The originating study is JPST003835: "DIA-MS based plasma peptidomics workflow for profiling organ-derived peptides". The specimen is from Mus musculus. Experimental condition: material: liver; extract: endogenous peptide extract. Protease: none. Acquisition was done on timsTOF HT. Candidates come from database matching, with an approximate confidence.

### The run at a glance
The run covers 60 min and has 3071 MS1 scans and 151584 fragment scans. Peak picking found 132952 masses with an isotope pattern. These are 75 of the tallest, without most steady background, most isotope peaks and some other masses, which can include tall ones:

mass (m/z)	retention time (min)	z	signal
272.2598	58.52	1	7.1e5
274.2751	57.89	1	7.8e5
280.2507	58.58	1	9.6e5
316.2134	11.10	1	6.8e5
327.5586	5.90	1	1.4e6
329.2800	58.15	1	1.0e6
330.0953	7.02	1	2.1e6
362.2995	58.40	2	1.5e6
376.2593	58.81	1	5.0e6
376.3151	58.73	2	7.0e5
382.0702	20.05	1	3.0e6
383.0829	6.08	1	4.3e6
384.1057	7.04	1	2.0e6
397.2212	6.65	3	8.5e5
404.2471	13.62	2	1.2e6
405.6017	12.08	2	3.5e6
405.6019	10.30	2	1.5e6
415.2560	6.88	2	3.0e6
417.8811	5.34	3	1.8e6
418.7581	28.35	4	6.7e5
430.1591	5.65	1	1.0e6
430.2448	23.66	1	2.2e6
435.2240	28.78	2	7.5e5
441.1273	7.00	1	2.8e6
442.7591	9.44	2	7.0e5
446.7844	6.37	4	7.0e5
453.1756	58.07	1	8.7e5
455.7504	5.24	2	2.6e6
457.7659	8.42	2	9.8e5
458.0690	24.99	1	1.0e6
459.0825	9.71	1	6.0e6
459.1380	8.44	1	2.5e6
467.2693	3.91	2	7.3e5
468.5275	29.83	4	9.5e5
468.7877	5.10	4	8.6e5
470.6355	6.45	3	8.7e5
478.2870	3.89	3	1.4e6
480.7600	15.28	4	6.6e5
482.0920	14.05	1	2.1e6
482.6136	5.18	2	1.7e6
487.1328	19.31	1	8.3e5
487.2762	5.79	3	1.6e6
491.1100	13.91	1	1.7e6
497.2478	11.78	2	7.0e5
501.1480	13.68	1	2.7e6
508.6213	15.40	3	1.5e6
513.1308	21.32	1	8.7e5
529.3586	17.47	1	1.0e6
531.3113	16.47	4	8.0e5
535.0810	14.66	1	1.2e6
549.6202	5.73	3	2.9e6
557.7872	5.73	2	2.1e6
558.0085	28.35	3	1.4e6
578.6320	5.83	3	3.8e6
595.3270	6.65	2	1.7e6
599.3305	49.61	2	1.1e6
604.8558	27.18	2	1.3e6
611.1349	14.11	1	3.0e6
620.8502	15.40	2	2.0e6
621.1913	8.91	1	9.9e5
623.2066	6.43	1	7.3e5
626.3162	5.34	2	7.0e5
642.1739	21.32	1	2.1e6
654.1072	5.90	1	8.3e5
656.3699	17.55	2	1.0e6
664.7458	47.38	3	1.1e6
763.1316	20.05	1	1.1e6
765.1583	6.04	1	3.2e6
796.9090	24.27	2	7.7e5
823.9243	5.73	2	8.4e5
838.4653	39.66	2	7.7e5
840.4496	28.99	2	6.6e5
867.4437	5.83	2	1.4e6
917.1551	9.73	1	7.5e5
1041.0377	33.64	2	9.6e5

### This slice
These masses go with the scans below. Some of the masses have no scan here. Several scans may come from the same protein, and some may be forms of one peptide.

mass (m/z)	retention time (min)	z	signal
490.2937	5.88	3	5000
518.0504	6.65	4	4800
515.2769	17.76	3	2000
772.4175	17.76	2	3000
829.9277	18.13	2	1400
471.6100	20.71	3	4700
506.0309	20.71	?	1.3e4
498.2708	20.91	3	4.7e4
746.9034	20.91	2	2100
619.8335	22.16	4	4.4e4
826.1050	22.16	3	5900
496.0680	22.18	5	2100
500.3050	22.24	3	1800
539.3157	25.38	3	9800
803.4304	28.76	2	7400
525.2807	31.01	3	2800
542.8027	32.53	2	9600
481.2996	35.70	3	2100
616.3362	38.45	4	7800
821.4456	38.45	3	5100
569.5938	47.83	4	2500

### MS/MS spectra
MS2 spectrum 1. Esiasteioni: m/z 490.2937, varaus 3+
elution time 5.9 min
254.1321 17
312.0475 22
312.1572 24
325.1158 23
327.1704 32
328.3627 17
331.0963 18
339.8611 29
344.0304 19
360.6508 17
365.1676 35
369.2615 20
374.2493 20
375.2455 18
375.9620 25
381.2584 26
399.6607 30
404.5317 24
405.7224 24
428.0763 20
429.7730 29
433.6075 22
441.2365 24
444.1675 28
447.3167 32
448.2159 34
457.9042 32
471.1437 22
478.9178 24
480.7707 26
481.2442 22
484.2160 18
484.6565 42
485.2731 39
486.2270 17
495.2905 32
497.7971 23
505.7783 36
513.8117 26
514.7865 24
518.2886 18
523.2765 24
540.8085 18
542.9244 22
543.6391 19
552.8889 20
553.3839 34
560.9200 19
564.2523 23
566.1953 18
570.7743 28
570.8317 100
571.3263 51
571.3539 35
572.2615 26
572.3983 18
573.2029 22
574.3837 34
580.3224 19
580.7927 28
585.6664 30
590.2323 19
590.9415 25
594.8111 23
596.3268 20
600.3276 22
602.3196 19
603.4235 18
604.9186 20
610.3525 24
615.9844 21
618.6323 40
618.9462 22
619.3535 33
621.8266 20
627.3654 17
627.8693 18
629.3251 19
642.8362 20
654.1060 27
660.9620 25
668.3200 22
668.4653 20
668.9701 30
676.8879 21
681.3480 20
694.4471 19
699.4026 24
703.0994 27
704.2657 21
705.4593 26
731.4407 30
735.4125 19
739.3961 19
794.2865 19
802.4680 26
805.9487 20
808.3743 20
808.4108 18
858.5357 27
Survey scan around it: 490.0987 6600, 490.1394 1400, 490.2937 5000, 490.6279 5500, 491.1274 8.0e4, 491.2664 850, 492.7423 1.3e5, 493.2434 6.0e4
Sequence: KSIPADNQIKARK
Match confidence: 70%
Could also be: anything else (confidence 30%)
Ion assignments: y10++ at 570.8317, y3+ at 374.2493, y11++ isotope at 627.8693, y11++ at 627.3654

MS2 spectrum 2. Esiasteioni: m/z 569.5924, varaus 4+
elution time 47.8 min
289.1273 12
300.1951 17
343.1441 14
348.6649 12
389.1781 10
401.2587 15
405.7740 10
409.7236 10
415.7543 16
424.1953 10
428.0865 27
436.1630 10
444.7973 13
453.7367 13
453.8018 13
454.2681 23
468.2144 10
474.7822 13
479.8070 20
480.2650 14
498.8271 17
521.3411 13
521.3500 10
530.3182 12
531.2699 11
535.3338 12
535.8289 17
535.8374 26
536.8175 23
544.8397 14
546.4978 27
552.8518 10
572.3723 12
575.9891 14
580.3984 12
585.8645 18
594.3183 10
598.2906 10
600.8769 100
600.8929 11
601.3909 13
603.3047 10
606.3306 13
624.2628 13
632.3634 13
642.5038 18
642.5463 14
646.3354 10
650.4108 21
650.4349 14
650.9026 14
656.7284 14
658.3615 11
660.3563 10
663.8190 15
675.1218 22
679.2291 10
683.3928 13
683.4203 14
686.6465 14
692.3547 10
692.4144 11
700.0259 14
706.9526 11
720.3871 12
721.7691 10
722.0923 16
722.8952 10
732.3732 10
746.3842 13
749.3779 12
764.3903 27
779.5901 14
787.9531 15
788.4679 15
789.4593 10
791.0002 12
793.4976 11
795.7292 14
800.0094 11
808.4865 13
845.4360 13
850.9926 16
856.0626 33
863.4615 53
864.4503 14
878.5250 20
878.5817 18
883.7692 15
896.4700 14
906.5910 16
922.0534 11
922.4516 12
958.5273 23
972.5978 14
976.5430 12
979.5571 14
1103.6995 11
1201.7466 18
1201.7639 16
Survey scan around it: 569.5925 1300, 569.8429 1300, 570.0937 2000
Sequence: LSSNKFSVLVPLLARGGKLYL
Match confidence: 90%
Could also be: none
Ion assignments: y11++ at 600.8769, b8+ at 863.4615, b7+ at 764.3903, b9-H2O+ at 958.5273, y12++ at 650.4108, b9-NH3++ at 480.2650, b7-H2O+ at 746.3842, b8-H2O+ at 845.4360, b9+ at 976.5430, y15-H2O++ at 791.0002, y10+ at 1103.6995, y13++ at 706.9526, y15++ at 800.0094, y19+++ at 692.4144, y7-NH3+ at 789.4593

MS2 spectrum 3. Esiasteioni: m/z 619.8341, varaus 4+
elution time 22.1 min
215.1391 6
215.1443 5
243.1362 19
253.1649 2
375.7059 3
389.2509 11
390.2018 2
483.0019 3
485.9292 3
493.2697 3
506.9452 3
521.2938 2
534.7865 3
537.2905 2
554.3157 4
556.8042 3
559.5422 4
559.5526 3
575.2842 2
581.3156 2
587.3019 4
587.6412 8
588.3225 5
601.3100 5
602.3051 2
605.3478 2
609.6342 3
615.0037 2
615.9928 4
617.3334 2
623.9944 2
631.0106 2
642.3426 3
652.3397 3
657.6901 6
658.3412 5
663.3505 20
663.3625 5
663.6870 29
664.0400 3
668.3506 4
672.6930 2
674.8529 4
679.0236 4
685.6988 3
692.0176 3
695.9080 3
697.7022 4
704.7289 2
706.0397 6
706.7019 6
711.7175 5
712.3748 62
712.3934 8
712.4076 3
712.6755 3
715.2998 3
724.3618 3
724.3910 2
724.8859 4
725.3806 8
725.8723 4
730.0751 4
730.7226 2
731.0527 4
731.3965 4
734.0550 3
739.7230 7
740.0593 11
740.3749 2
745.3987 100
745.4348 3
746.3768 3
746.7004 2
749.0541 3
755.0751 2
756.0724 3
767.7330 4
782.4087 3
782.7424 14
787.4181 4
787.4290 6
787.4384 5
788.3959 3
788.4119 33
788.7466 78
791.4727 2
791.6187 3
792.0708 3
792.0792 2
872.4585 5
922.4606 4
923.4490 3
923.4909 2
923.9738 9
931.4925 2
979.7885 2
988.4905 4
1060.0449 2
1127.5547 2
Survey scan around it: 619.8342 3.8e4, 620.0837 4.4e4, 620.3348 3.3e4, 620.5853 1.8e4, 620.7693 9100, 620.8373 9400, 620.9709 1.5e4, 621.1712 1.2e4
Sequence: LEVFQVSHPRRQPDTPAELRT
Match confidence: 98%
Could also be: none
Ion assignments: y19+++ at 745.3987, y20+++ isotope at 788.7466, y18+++ at 712.3748, y20+++ at 788.4119, y17+++ isotope at 663.6870, y17+++ at 663.3505, b2+ at 243.1362, y3+ at 389.2509, y15+++ at 587.6412, y7+ at 787.4290, a2+ at 215.1391, y15-NH3++ at 872.4585, b10-H2O++ at 588.3225, y11++ at 642.3426, b8-NH3+ at 923.4490, b12+++ at 493.2697, b5+ at 617.3334, y10+ at 1127.5547

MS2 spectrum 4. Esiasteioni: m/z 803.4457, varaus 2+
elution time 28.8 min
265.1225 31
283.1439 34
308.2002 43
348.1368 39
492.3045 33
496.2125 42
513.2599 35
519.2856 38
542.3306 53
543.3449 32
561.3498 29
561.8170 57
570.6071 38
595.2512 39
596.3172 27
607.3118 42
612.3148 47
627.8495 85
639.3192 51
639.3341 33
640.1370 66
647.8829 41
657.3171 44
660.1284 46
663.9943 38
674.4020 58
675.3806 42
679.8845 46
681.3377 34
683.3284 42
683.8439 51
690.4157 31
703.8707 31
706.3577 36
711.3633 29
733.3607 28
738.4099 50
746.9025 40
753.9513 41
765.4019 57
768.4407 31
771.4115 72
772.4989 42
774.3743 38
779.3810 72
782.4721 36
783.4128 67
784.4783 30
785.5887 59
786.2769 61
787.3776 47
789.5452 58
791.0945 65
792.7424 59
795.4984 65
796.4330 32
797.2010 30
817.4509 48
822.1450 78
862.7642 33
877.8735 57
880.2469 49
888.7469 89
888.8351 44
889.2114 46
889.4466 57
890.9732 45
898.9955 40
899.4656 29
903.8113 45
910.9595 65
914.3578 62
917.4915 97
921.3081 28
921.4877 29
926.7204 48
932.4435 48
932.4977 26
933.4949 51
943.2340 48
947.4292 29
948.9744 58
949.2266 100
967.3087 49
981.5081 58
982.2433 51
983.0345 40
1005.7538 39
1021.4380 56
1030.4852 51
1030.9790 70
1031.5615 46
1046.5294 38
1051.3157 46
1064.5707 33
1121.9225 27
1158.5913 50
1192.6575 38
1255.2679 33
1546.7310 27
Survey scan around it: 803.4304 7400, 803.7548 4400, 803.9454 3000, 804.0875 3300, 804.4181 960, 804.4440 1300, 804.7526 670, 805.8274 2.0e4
Sequence: AKDVKFGADARALML
Match confidence: 90%
Could also be: none
Ion assignments: y9+ at 917.4915, y7-H2O+ at 771.4115, y6+ at 674.4020, b5+ at 542.3306, b8+ at 817.4509, b12-NH3++ at 607.3118, y10-H2O+ at 1046.5294, y11+ at 1192.6575, y10+ at 1064.5707, y13++ at 703.8707, y9-H2O+ at 899.4656, b9+ at 932.4977

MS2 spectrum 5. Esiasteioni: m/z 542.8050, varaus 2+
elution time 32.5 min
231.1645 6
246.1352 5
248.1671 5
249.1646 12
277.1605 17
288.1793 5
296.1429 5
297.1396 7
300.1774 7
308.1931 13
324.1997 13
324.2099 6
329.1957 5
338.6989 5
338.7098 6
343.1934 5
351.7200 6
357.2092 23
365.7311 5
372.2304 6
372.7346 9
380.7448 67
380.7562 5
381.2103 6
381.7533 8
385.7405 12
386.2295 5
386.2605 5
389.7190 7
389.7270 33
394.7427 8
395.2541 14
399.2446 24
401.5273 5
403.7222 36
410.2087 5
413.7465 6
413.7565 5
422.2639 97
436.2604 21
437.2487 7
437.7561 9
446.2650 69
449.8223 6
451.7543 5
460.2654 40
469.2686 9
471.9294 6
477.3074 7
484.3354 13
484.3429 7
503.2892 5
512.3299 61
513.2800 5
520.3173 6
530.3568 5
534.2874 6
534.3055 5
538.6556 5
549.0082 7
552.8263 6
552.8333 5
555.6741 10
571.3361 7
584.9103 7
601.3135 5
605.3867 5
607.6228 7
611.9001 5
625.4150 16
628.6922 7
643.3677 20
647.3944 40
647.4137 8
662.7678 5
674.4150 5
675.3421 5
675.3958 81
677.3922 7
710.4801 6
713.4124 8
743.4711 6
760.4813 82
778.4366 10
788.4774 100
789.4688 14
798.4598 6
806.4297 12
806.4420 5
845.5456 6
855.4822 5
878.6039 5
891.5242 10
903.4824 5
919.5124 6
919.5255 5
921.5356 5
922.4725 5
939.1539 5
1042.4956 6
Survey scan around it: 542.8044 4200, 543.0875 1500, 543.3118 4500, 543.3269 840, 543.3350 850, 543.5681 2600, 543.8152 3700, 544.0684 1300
Sequence: RGGKLYLMF
Match confidence: 99%
Could also be: none
Ion assignments: b7+ at 788.4774, a7+ at 760.4813, b6+ at 675.3958, b5+ at 512.3299, a6+ at 647.3944, b8++ at 460.2654, b4+ at 399.2446, a5+ at 484.3354, b7-H2O++ at 385.7405, a8+ at 891.5242, b7++ at 394.7427, b8+ at 919.5124, precursor-NH3++ at 534.2874, b6-H2O++ at 329.1957, y3+ at 410.2087, b8-NH3++ at 451.7543, b7-NH3++ at 386.2295

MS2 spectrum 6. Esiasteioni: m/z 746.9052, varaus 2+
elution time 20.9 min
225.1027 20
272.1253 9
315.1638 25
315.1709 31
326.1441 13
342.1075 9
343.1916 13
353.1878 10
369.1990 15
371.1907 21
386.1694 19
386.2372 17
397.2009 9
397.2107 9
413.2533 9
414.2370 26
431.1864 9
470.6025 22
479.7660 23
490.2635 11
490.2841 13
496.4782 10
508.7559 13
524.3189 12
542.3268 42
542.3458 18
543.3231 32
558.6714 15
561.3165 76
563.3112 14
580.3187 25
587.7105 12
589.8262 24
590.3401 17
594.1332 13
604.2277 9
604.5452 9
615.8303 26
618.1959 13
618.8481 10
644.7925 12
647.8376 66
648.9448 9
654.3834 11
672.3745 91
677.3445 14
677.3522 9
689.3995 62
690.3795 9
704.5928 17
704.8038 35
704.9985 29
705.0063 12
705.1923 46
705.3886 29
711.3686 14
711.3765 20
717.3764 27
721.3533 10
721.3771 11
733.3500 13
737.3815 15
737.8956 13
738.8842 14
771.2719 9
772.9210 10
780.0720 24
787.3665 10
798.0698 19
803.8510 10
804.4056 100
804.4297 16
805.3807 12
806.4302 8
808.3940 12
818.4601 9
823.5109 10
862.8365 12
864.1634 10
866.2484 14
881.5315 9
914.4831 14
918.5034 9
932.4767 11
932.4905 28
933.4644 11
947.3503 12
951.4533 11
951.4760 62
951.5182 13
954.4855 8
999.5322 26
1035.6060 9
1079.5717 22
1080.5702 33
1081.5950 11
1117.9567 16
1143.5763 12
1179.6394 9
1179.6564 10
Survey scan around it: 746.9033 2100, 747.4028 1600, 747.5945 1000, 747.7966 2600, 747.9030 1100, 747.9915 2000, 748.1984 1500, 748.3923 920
Against scan 4, the neutral mass is about 113.08 Da lighter. The peaks in common include scan 4's b5+ and b9+. Shifted by that mass: scan 4's y6+ to 561.3165 (y5+ here), y9+ to 804.4056 (y8+ here), y10+ to 951.4760 (y9+ here), y11+ to 1079.5717 (y10+ here).
Sequence: AKDVKFGADARALM
Match confidence: 99%
Could also be: none
Ion assignments: y8+ at 804.4056, b13++ at 672.3745, y5+ at 561.3165, y9+ at 951.4760, b6+ at 689.3995, b5+ at 542.3268, b9+ at 932.4905, b4+ at 414.2370, b12++ at 615.8303, b3+ at 315.1638, b11++ at 580.3187, y11++ at 589.8262, y10+ at 1079.5717, y13++ at 711.3765, b9-H2O+ at 914.4831, y4+ at 490.2841, precursor-H2O++ at 737.8956, b5-H2O+ at 524.3189, int(DVKF) at 490.2635, y9-H2O+ at 933.4644, y8-NH3+ at 787.3665, b4-NH3+ at 397.2107

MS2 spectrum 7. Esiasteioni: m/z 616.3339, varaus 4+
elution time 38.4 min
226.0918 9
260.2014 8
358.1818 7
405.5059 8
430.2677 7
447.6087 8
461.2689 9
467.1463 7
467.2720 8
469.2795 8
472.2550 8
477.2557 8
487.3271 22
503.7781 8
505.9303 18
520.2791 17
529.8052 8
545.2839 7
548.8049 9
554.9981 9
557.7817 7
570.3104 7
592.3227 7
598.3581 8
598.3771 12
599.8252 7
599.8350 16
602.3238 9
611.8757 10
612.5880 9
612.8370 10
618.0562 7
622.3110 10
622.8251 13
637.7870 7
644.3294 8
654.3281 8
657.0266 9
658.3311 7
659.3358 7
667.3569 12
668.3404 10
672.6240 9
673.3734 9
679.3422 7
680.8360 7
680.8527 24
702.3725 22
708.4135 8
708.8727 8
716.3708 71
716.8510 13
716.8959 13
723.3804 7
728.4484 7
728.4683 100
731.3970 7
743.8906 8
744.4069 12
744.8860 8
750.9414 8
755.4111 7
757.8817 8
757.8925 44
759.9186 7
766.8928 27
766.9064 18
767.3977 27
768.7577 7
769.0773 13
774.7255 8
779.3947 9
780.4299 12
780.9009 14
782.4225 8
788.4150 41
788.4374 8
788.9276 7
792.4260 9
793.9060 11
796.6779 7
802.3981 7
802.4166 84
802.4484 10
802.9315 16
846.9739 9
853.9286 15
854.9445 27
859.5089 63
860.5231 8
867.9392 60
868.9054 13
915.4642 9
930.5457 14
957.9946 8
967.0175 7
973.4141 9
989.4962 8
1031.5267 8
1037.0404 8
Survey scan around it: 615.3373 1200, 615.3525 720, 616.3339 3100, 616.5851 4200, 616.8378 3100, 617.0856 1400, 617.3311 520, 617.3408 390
Sequence: SAIESRQARPTYATAMLQNLLK
Match confidence: 99%
Could also be: none
Ion assignments: y6+ at 728.4683, b15++ at 802.4166, b13++ at 716.3708, y7+ at 859.5089, b16++ at 867.9392, b14-H2O++ at 757.8925, b14++ isotope at 767.3977, b14++ at 766.8928, b12++ at 680.8527, y4+ at 487.3271, y8+ at 930.5457, b15-NH3++ at 793.9060, y21+++ at 792.4260, b17-H2O++ at 915.4642, b10++ at 548.8049, int(LQNL) at 469.2795, y5-NH3+ at 598.3581, y2+ at 260.2014, b6+ at 644.3294, y20+++ at 768.7577, b18+++ at 659.3358, y13-H2O++ at 723.3804

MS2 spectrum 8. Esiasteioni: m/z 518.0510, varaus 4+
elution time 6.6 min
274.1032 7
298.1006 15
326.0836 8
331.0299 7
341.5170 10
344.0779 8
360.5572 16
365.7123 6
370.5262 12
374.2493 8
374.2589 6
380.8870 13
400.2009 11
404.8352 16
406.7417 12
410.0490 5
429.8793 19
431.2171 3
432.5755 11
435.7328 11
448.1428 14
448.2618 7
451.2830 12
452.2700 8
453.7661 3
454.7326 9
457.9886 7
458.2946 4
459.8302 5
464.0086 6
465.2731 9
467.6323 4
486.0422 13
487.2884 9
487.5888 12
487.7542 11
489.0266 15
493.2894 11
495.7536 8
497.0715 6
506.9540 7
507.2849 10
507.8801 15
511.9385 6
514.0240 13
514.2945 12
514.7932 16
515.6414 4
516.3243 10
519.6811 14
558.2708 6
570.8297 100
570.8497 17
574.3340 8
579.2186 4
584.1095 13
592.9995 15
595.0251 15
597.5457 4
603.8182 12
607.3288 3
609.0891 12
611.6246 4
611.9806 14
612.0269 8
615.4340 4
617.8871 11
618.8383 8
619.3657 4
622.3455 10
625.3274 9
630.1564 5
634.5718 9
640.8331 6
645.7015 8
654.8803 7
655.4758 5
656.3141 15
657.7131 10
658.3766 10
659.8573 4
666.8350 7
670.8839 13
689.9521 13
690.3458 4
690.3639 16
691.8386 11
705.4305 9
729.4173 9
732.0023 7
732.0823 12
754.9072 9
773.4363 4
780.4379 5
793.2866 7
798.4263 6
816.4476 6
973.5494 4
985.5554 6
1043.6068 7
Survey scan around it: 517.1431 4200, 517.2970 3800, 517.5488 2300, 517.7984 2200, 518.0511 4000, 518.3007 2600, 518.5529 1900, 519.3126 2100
Sequence: VGHHLGKSIPADNQIKARK
Match confidence: 90%
Could also be: none
Ion assignments: y10++ at 570.8297, y10+++ at 380.8870, y12++ at 670.8839, b9++ at 465.2731, b7+ at 729.4173, y3+ at 374.2493, y9+ at 1043.6068, b8+ at 816.4476, y18++ at 985.5554, b8-H2O+ at 798.4263, y5+ at 615.4340, b4+ at 431.2171

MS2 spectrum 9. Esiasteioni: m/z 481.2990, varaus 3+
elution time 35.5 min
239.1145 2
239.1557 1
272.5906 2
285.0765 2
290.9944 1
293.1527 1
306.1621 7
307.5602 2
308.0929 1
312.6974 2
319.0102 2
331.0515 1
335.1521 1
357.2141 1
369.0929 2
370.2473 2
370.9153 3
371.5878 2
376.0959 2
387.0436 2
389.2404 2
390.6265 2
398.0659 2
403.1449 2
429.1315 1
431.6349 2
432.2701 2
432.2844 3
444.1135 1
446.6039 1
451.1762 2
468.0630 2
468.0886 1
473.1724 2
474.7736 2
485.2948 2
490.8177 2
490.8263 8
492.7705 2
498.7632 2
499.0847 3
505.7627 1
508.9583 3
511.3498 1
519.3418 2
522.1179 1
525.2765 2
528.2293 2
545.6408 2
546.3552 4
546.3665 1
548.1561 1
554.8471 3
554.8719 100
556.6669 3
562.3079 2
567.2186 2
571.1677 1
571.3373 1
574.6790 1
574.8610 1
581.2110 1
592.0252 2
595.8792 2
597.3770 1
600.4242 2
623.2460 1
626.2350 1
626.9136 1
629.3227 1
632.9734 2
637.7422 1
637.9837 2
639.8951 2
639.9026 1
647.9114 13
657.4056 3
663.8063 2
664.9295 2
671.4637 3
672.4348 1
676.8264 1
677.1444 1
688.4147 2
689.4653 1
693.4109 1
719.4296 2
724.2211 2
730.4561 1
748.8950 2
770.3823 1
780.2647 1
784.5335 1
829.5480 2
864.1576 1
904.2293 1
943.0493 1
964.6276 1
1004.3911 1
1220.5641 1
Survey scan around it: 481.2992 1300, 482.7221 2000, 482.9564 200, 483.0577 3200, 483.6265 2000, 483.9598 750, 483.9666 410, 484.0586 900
Sequence: FWPARLAARLLK
Match confidence: 90%
Could also be: none
Ion assignments: y10++ at 554.8719, y11++ at 647.9114, a2+ at 306.1621, y10-NH3++ at 546.3552, y6+ at 671.4637, y10+++ at 370.2473, y5+ at 600.4242, y7+ at 784.5335

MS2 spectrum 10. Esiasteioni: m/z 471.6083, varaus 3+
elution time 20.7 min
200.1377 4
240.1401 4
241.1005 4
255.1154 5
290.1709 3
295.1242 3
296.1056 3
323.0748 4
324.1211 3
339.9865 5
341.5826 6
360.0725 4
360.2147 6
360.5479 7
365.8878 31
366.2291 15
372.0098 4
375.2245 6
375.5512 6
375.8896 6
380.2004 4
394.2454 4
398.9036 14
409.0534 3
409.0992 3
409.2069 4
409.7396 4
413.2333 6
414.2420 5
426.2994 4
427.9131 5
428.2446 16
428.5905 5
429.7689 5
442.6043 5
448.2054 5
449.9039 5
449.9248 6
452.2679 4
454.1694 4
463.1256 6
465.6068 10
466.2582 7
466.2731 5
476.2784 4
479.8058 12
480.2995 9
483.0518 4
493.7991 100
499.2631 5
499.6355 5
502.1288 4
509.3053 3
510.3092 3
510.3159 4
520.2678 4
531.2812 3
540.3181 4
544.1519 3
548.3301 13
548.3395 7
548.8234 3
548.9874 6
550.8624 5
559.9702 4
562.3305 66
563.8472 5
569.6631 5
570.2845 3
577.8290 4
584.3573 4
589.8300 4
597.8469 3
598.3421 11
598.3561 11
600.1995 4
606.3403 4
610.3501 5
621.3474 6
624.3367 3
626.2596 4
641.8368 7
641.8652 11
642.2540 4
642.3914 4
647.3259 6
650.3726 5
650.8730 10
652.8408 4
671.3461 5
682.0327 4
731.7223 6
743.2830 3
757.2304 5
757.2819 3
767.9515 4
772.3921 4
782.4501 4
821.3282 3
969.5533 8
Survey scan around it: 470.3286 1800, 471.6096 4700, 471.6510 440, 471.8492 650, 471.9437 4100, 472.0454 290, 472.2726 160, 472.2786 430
Sequence: RIRTFLAQHASL
Match confidence: 99%
Could also be: none
Ion assignments: b8++ at 493.7991, b9++ at 562.3305, precursor-H2O+++ at 465.6068, b7++ at 429.7689, b4-NH3+ at 510.3159, b10++ at 597.8469, y3+ at 290.1709

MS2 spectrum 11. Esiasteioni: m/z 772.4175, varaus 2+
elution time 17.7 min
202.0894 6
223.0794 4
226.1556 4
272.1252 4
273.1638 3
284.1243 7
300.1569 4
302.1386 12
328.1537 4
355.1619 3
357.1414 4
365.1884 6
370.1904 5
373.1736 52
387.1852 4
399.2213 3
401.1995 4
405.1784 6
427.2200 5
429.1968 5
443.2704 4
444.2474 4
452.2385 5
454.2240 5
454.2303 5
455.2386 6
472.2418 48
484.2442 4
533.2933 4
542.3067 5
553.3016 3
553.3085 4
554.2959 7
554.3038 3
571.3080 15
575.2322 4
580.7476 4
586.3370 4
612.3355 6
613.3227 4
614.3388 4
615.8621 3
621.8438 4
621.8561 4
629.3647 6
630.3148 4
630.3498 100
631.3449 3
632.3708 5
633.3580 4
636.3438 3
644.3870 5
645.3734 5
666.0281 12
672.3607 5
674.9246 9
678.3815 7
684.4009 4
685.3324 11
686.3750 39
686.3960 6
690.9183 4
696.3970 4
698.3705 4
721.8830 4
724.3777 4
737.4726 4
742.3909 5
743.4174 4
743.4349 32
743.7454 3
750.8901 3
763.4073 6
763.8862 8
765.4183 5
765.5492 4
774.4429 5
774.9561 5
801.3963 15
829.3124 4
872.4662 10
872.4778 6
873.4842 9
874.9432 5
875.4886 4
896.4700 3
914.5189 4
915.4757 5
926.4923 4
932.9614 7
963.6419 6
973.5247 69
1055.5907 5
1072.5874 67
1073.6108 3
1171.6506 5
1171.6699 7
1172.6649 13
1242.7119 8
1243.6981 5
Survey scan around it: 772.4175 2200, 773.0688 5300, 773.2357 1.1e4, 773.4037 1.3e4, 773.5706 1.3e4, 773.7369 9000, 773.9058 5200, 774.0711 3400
Sequence: TAEAVVTEIPKEEK
Match confidence: 99%
Could also be: none
Ion assignments: y5+ at 630.3498, y8+ at 973.5247, y9+ at 1072.5874, b4+ at 373.1736, b5+ at 472.2418, y12++ at 686.3750, y6+ at 743.4349, b8+ at 801.3963, b6+ at 571.3080, b3+ at 302.1386, precursor-NH3++ at 763.8862, y11+ at 1242.7119, b3-H2O+ at 284.1243, y7+ at 872.4778, precursor-H2O++ at 763.4073, y5-H2O+ at 612.3355, y10+ at 1171.6506, b7+ at 672.3607, b5-H2O+ at 454.2303, int(PK) at 226.1556, a5+ at 444.2474, int(EAV) at 300.1569, y11++ at 621.8561, y3-H2O+ at 387.1852, y13++ at 721.8830, y4+ at 533.2933, int(PKEE) at 484.2442, int(AEA) at 272.1252, y10++ at 586.3370, y5-NH3+ at 613.3227, b9-H2O+ at 896.4700, b4-H2O+ at 355.1619, b6-H2O+ at 553.3016

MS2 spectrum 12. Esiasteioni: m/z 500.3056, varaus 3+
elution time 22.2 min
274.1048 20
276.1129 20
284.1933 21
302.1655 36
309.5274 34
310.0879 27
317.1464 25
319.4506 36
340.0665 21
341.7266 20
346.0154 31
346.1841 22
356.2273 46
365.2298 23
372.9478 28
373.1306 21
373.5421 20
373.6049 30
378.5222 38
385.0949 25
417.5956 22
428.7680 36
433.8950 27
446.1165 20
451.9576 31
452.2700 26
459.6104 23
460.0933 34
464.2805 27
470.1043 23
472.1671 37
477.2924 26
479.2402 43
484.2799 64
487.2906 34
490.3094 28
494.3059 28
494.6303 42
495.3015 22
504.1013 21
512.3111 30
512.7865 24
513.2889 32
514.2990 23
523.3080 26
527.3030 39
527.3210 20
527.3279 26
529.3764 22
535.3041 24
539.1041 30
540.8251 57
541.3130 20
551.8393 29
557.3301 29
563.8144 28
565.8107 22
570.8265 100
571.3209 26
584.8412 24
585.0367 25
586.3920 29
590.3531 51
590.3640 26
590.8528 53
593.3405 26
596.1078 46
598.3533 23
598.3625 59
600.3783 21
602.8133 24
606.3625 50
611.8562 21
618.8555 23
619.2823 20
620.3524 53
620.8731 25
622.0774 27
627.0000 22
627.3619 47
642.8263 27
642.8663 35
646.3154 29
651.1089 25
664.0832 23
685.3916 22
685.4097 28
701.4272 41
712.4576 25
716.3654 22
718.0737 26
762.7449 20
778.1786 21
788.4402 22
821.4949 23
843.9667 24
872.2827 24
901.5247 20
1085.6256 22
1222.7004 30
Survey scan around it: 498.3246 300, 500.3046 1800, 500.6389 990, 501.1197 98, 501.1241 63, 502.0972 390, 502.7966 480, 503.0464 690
Sequence: ERLAKLSDGVAVLK
Match confidence: 98%
Could also be: none
Ion assignments: b11++ at 570.8265, b5+ at 598.3625, b12++ at 620.3524, b6++ at 356.2273, precursor-NH3+++ at 494.6303, y7+ at 701.4272, b12-NH3+ at 1222.7004, y6+ at 586.3920, precursor-H2O+++ at 494.3059, b4-H2O+ at 452.2700, b10++ at 535.3041, y8+ at 788.4402, y5+ at 529.3764, y9+ at 901.5247

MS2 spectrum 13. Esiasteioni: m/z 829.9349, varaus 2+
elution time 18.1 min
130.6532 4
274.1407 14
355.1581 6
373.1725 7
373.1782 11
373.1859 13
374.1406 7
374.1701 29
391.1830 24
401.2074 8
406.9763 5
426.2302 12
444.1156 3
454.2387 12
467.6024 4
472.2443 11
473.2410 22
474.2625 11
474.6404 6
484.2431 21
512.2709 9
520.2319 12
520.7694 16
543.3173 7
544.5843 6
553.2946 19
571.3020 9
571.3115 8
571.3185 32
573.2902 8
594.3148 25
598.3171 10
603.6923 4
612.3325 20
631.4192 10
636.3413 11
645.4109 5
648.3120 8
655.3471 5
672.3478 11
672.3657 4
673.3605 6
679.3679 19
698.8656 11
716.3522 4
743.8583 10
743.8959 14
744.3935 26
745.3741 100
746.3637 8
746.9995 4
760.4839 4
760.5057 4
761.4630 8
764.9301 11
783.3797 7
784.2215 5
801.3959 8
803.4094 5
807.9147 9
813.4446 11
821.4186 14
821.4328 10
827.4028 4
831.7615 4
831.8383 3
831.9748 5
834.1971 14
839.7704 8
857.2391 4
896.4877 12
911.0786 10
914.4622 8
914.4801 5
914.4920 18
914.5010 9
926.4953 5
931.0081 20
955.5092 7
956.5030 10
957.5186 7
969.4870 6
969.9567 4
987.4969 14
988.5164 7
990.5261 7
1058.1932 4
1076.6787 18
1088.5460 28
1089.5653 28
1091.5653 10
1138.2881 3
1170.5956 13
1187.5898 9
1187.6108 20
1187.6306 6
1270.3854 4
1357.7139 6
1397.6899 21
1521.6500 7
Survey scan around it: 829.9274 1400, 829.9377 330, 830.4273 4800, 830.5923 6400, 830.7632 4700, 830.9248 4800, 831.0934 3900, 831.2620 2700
Compared with scan 11, the neutral mass is about 115.03 Da heavier. Shared peaks include scan 11's b4+, b5+, b6+, b7+ and b8+. Moved by the same mass, divided by the ion's charge: scan 11's y5+ to 745.3741 (y6+ here), y7+ to 987.4969 (y8+ here), y8+ to 1088.5460 (y9+ here), y9+ to 1187.6108 (y10+ here), y11++ to 679.3679 (y12++ here).
Sequence: TAEAVVTEIPKEEKD
Match confidence: 99%
Could also be: none
Ion assignments: y6+ at 745.3741, y9+ at 1088.5460, y10++ at 594.3148, y3+ at 391.1830, int(PKEE) at 484.2431, b13+ at 1397.6899, int(PKEEK) at 612.3325, y10+ at 1187.6108, y12++ at 679.3679, b6-H2O+ at 553.2946, y13++ at 743.8959, a3+ at 274.1407, y8+ at 987.4969, precursor-NH3++ at 821.4186, y10-NH3+ at 1170.5956, b9-H2O+ at 896.4877, y4+ at 520.2319, b5+ at 472.2443, b7+ at 672.3478, y5+ at 648.3120, b8+ at 801.3959, b6+ at 571.3115, a6+ at 543.3173, b4+ at 373.1725, b8-H2O+ at 783.3797, y8-H2O+ at 969.4870, y12+ at 1357.7139, b4-H2O+ at 355.1581, b9+ at 914.4801

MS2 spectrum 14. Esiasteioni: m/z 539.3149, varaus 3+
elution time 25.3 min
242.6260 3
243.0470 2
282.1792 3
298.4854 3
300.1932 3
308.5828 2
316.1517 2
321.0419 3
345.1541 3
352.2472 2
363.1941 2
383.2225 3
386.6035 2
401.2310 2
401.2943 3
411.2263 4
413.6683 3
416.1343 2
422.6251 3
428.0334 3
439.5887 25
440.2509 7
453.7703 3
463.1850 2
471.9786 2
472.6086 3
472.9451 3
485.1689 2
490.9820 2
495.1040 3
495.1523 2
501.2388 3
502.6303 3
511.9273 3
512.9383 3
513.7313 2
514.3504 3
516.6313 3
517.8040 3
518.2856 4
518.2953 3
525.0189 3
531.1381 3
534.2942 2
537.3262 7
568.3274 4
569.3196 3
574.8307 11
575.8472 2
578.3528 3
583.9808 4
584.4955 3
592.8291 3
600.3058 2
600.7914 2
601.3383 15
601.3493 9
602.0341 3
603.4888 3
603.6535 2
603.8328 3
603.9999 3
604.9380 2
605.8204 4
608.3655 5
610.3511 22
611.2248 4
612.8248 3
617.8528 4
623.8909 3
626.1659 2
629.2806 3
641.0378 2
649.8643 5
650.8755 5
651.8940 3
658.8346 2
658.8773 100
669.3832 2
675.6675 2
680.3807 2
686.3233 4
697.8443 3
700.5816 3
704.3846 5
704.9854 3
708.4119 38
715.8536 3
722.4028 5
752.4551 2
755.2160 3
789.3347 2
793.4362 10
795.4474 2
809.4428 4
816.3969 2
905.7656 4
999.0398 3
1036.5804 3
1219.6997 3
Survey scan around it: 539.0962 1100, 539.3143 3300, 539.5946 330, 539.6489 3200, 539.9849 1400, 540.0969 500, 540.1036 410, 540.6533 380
Sequence: SIVPALEIANAHRKP
Match confidence: 99%
Could also be: none
Ion assignments: y12++ at 658.8773, y13++ at 708.4119, y12+++ at 439.5887, y11++ at 610.3511, y11-H2O++ at 601.3383, y10++ at 574.8307, y7+ at 793.4362, y4+ at 537.3262, y6+ at 722.4028, y5+ at 608.3655, y12-H2O++ at 649.8643, y9++ at 518.2856, int(PALE) at 411.2263, y8++ at 453.7703, y13+++ isotope at 472.9451, b3-H2O+ at 282.1792, y11+ at 1219.6997, y13+++ at 472.6086, b3+ at 300.1932

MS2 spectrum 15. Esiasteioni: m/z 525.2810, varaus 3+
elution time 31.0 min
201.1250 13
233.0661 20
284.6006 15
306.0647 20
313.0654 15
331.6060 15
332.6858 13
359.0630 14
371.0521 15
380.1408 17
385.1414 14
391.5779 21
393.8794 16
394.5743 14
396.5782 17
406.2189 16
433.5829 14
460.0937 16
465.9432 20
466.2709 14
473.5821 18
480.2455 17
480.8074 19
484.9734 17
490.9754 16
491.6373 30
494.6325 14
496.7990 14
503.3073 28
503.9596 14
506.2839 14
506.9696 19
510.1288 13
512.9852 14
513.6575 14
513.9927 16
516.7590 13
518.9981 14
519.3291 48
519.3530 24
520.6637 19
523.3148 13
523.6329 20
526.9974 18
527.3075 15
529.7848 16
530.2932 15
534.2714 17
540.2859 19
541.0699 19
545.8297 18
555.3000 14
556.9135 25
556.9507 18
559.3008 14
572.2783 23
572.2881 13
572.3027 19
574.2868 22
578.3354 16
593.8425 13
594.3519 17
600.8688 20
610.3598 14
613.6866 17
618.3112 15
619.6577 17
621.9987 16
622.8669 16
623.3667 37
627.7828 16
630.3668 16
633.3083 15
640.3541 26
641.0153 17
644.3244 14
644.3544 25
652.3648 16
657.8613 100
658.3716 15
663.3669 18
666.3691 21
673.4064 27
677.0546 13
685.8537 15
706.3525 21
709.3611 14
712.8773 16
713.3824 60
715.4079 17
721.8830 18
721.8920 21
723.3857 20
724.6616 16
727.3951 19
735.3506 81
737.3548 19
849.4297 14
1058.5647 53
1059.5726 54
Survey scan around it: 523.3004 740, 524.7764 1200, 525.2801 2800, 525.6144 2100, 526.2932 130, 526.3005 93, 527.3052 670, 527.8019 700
Sequence: MQAGKPILYSYFR
Match confidence: 98%
Could also be: none
Ion assignments: y11++ at 657.8613, y5+ at 735.3506, y12-NH3++ at 713.3824, y8+ isotope at 1059.5726, y8+ at 1058.5647, y4+ at 572.2783, y12++ at 721.8920, y8++ at 529.7848, y12-H2O++ at 712.8773, b11-NH3++ at 618.3112, b7-NH3+ at 709.3611, y9++ at 593.8425

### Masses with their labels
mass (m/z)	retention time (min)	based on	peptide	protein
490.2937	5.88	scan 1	KSIPADNQIKARK (uncertain)	Nqo1, if the peptide is right
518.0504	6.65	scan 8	VGHHLGKSIPADNQIKARK	Nqo1
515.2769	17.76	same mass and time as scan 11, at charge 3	TAEAVVTEIPKEEK	Hspd1
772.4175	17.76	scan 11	TAEAVVTEIPKEEK	Hspd1
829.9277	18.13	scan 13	TAEAVVTEIPKEEKD	Hspd1
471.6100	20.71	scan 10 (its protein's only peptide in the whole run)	RIRTFLAQHASL	Eny2 (rests on one peptide)
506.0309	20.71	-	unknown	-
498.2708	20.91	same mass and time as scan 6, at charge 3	AKDVKFGADARALM	Hspd1
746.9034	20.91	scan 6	AKDVKFGADARALM	Hspd1
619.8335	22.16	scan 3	LEVFQVSHPRRQPDTPAELRT	Gstz1
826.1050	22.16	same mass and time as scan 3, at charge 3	LEVFQVSHPRRQPDTPAELRT	Gstz1
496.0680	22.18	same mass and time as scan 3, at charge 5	LEVFQVSHPRRQPDTPAELRT	Gstz1
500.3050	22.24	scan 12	ERLAKLSDGVAVLK	Hspd1
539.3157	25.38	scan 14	SIVPALEIANAHRKP	Hspd1
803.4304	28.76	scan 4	AKDVKFGADARALML	Hspd1
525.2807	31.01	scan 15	MQAGKPILYSYFR	Gstz1
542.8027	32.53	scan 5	RGGKLYLMF	Nudt7
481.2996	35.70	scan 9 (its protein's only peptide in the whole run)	FWPARLAARLLK	Opa1 (rests on one peptide)
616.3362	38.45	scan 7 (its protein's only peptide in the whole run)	SAIESRQARPTYATAMLQNLLK	Myo6 (rests on one peptide)
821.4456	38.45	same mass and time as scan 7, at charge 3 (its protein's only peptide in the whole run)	SAIESRQARPTYATAMLQNLLK	Myo6 (rests on one peptide)
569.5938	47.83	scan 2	LSSNKFSVLVPLLARGGKLYL	Nudt7

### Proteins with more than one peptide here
- Scans 2 and 5: 2 peptides of Peroxisomal coenzyme A diphosphatase NUDT7 (Nudt7, Q99P30). These scans cover residues 35-57 of its 236 residues.
- Scans 3 and 15: 2 peptides of Maleylacetoacetate isomerase (Gstz1, Q9WVL0). These scans cover residues 1-13 and 196-216 of its 216 residues.
- Scans 4, 6, 11, 12, 13 and 14: 6 peptides of 60 kDa heat shock protein, mitochondrial (Hspd1, P63038). These scans cover residues 27-41, 256-270, 392-405 and 541-555 of its 573 residues.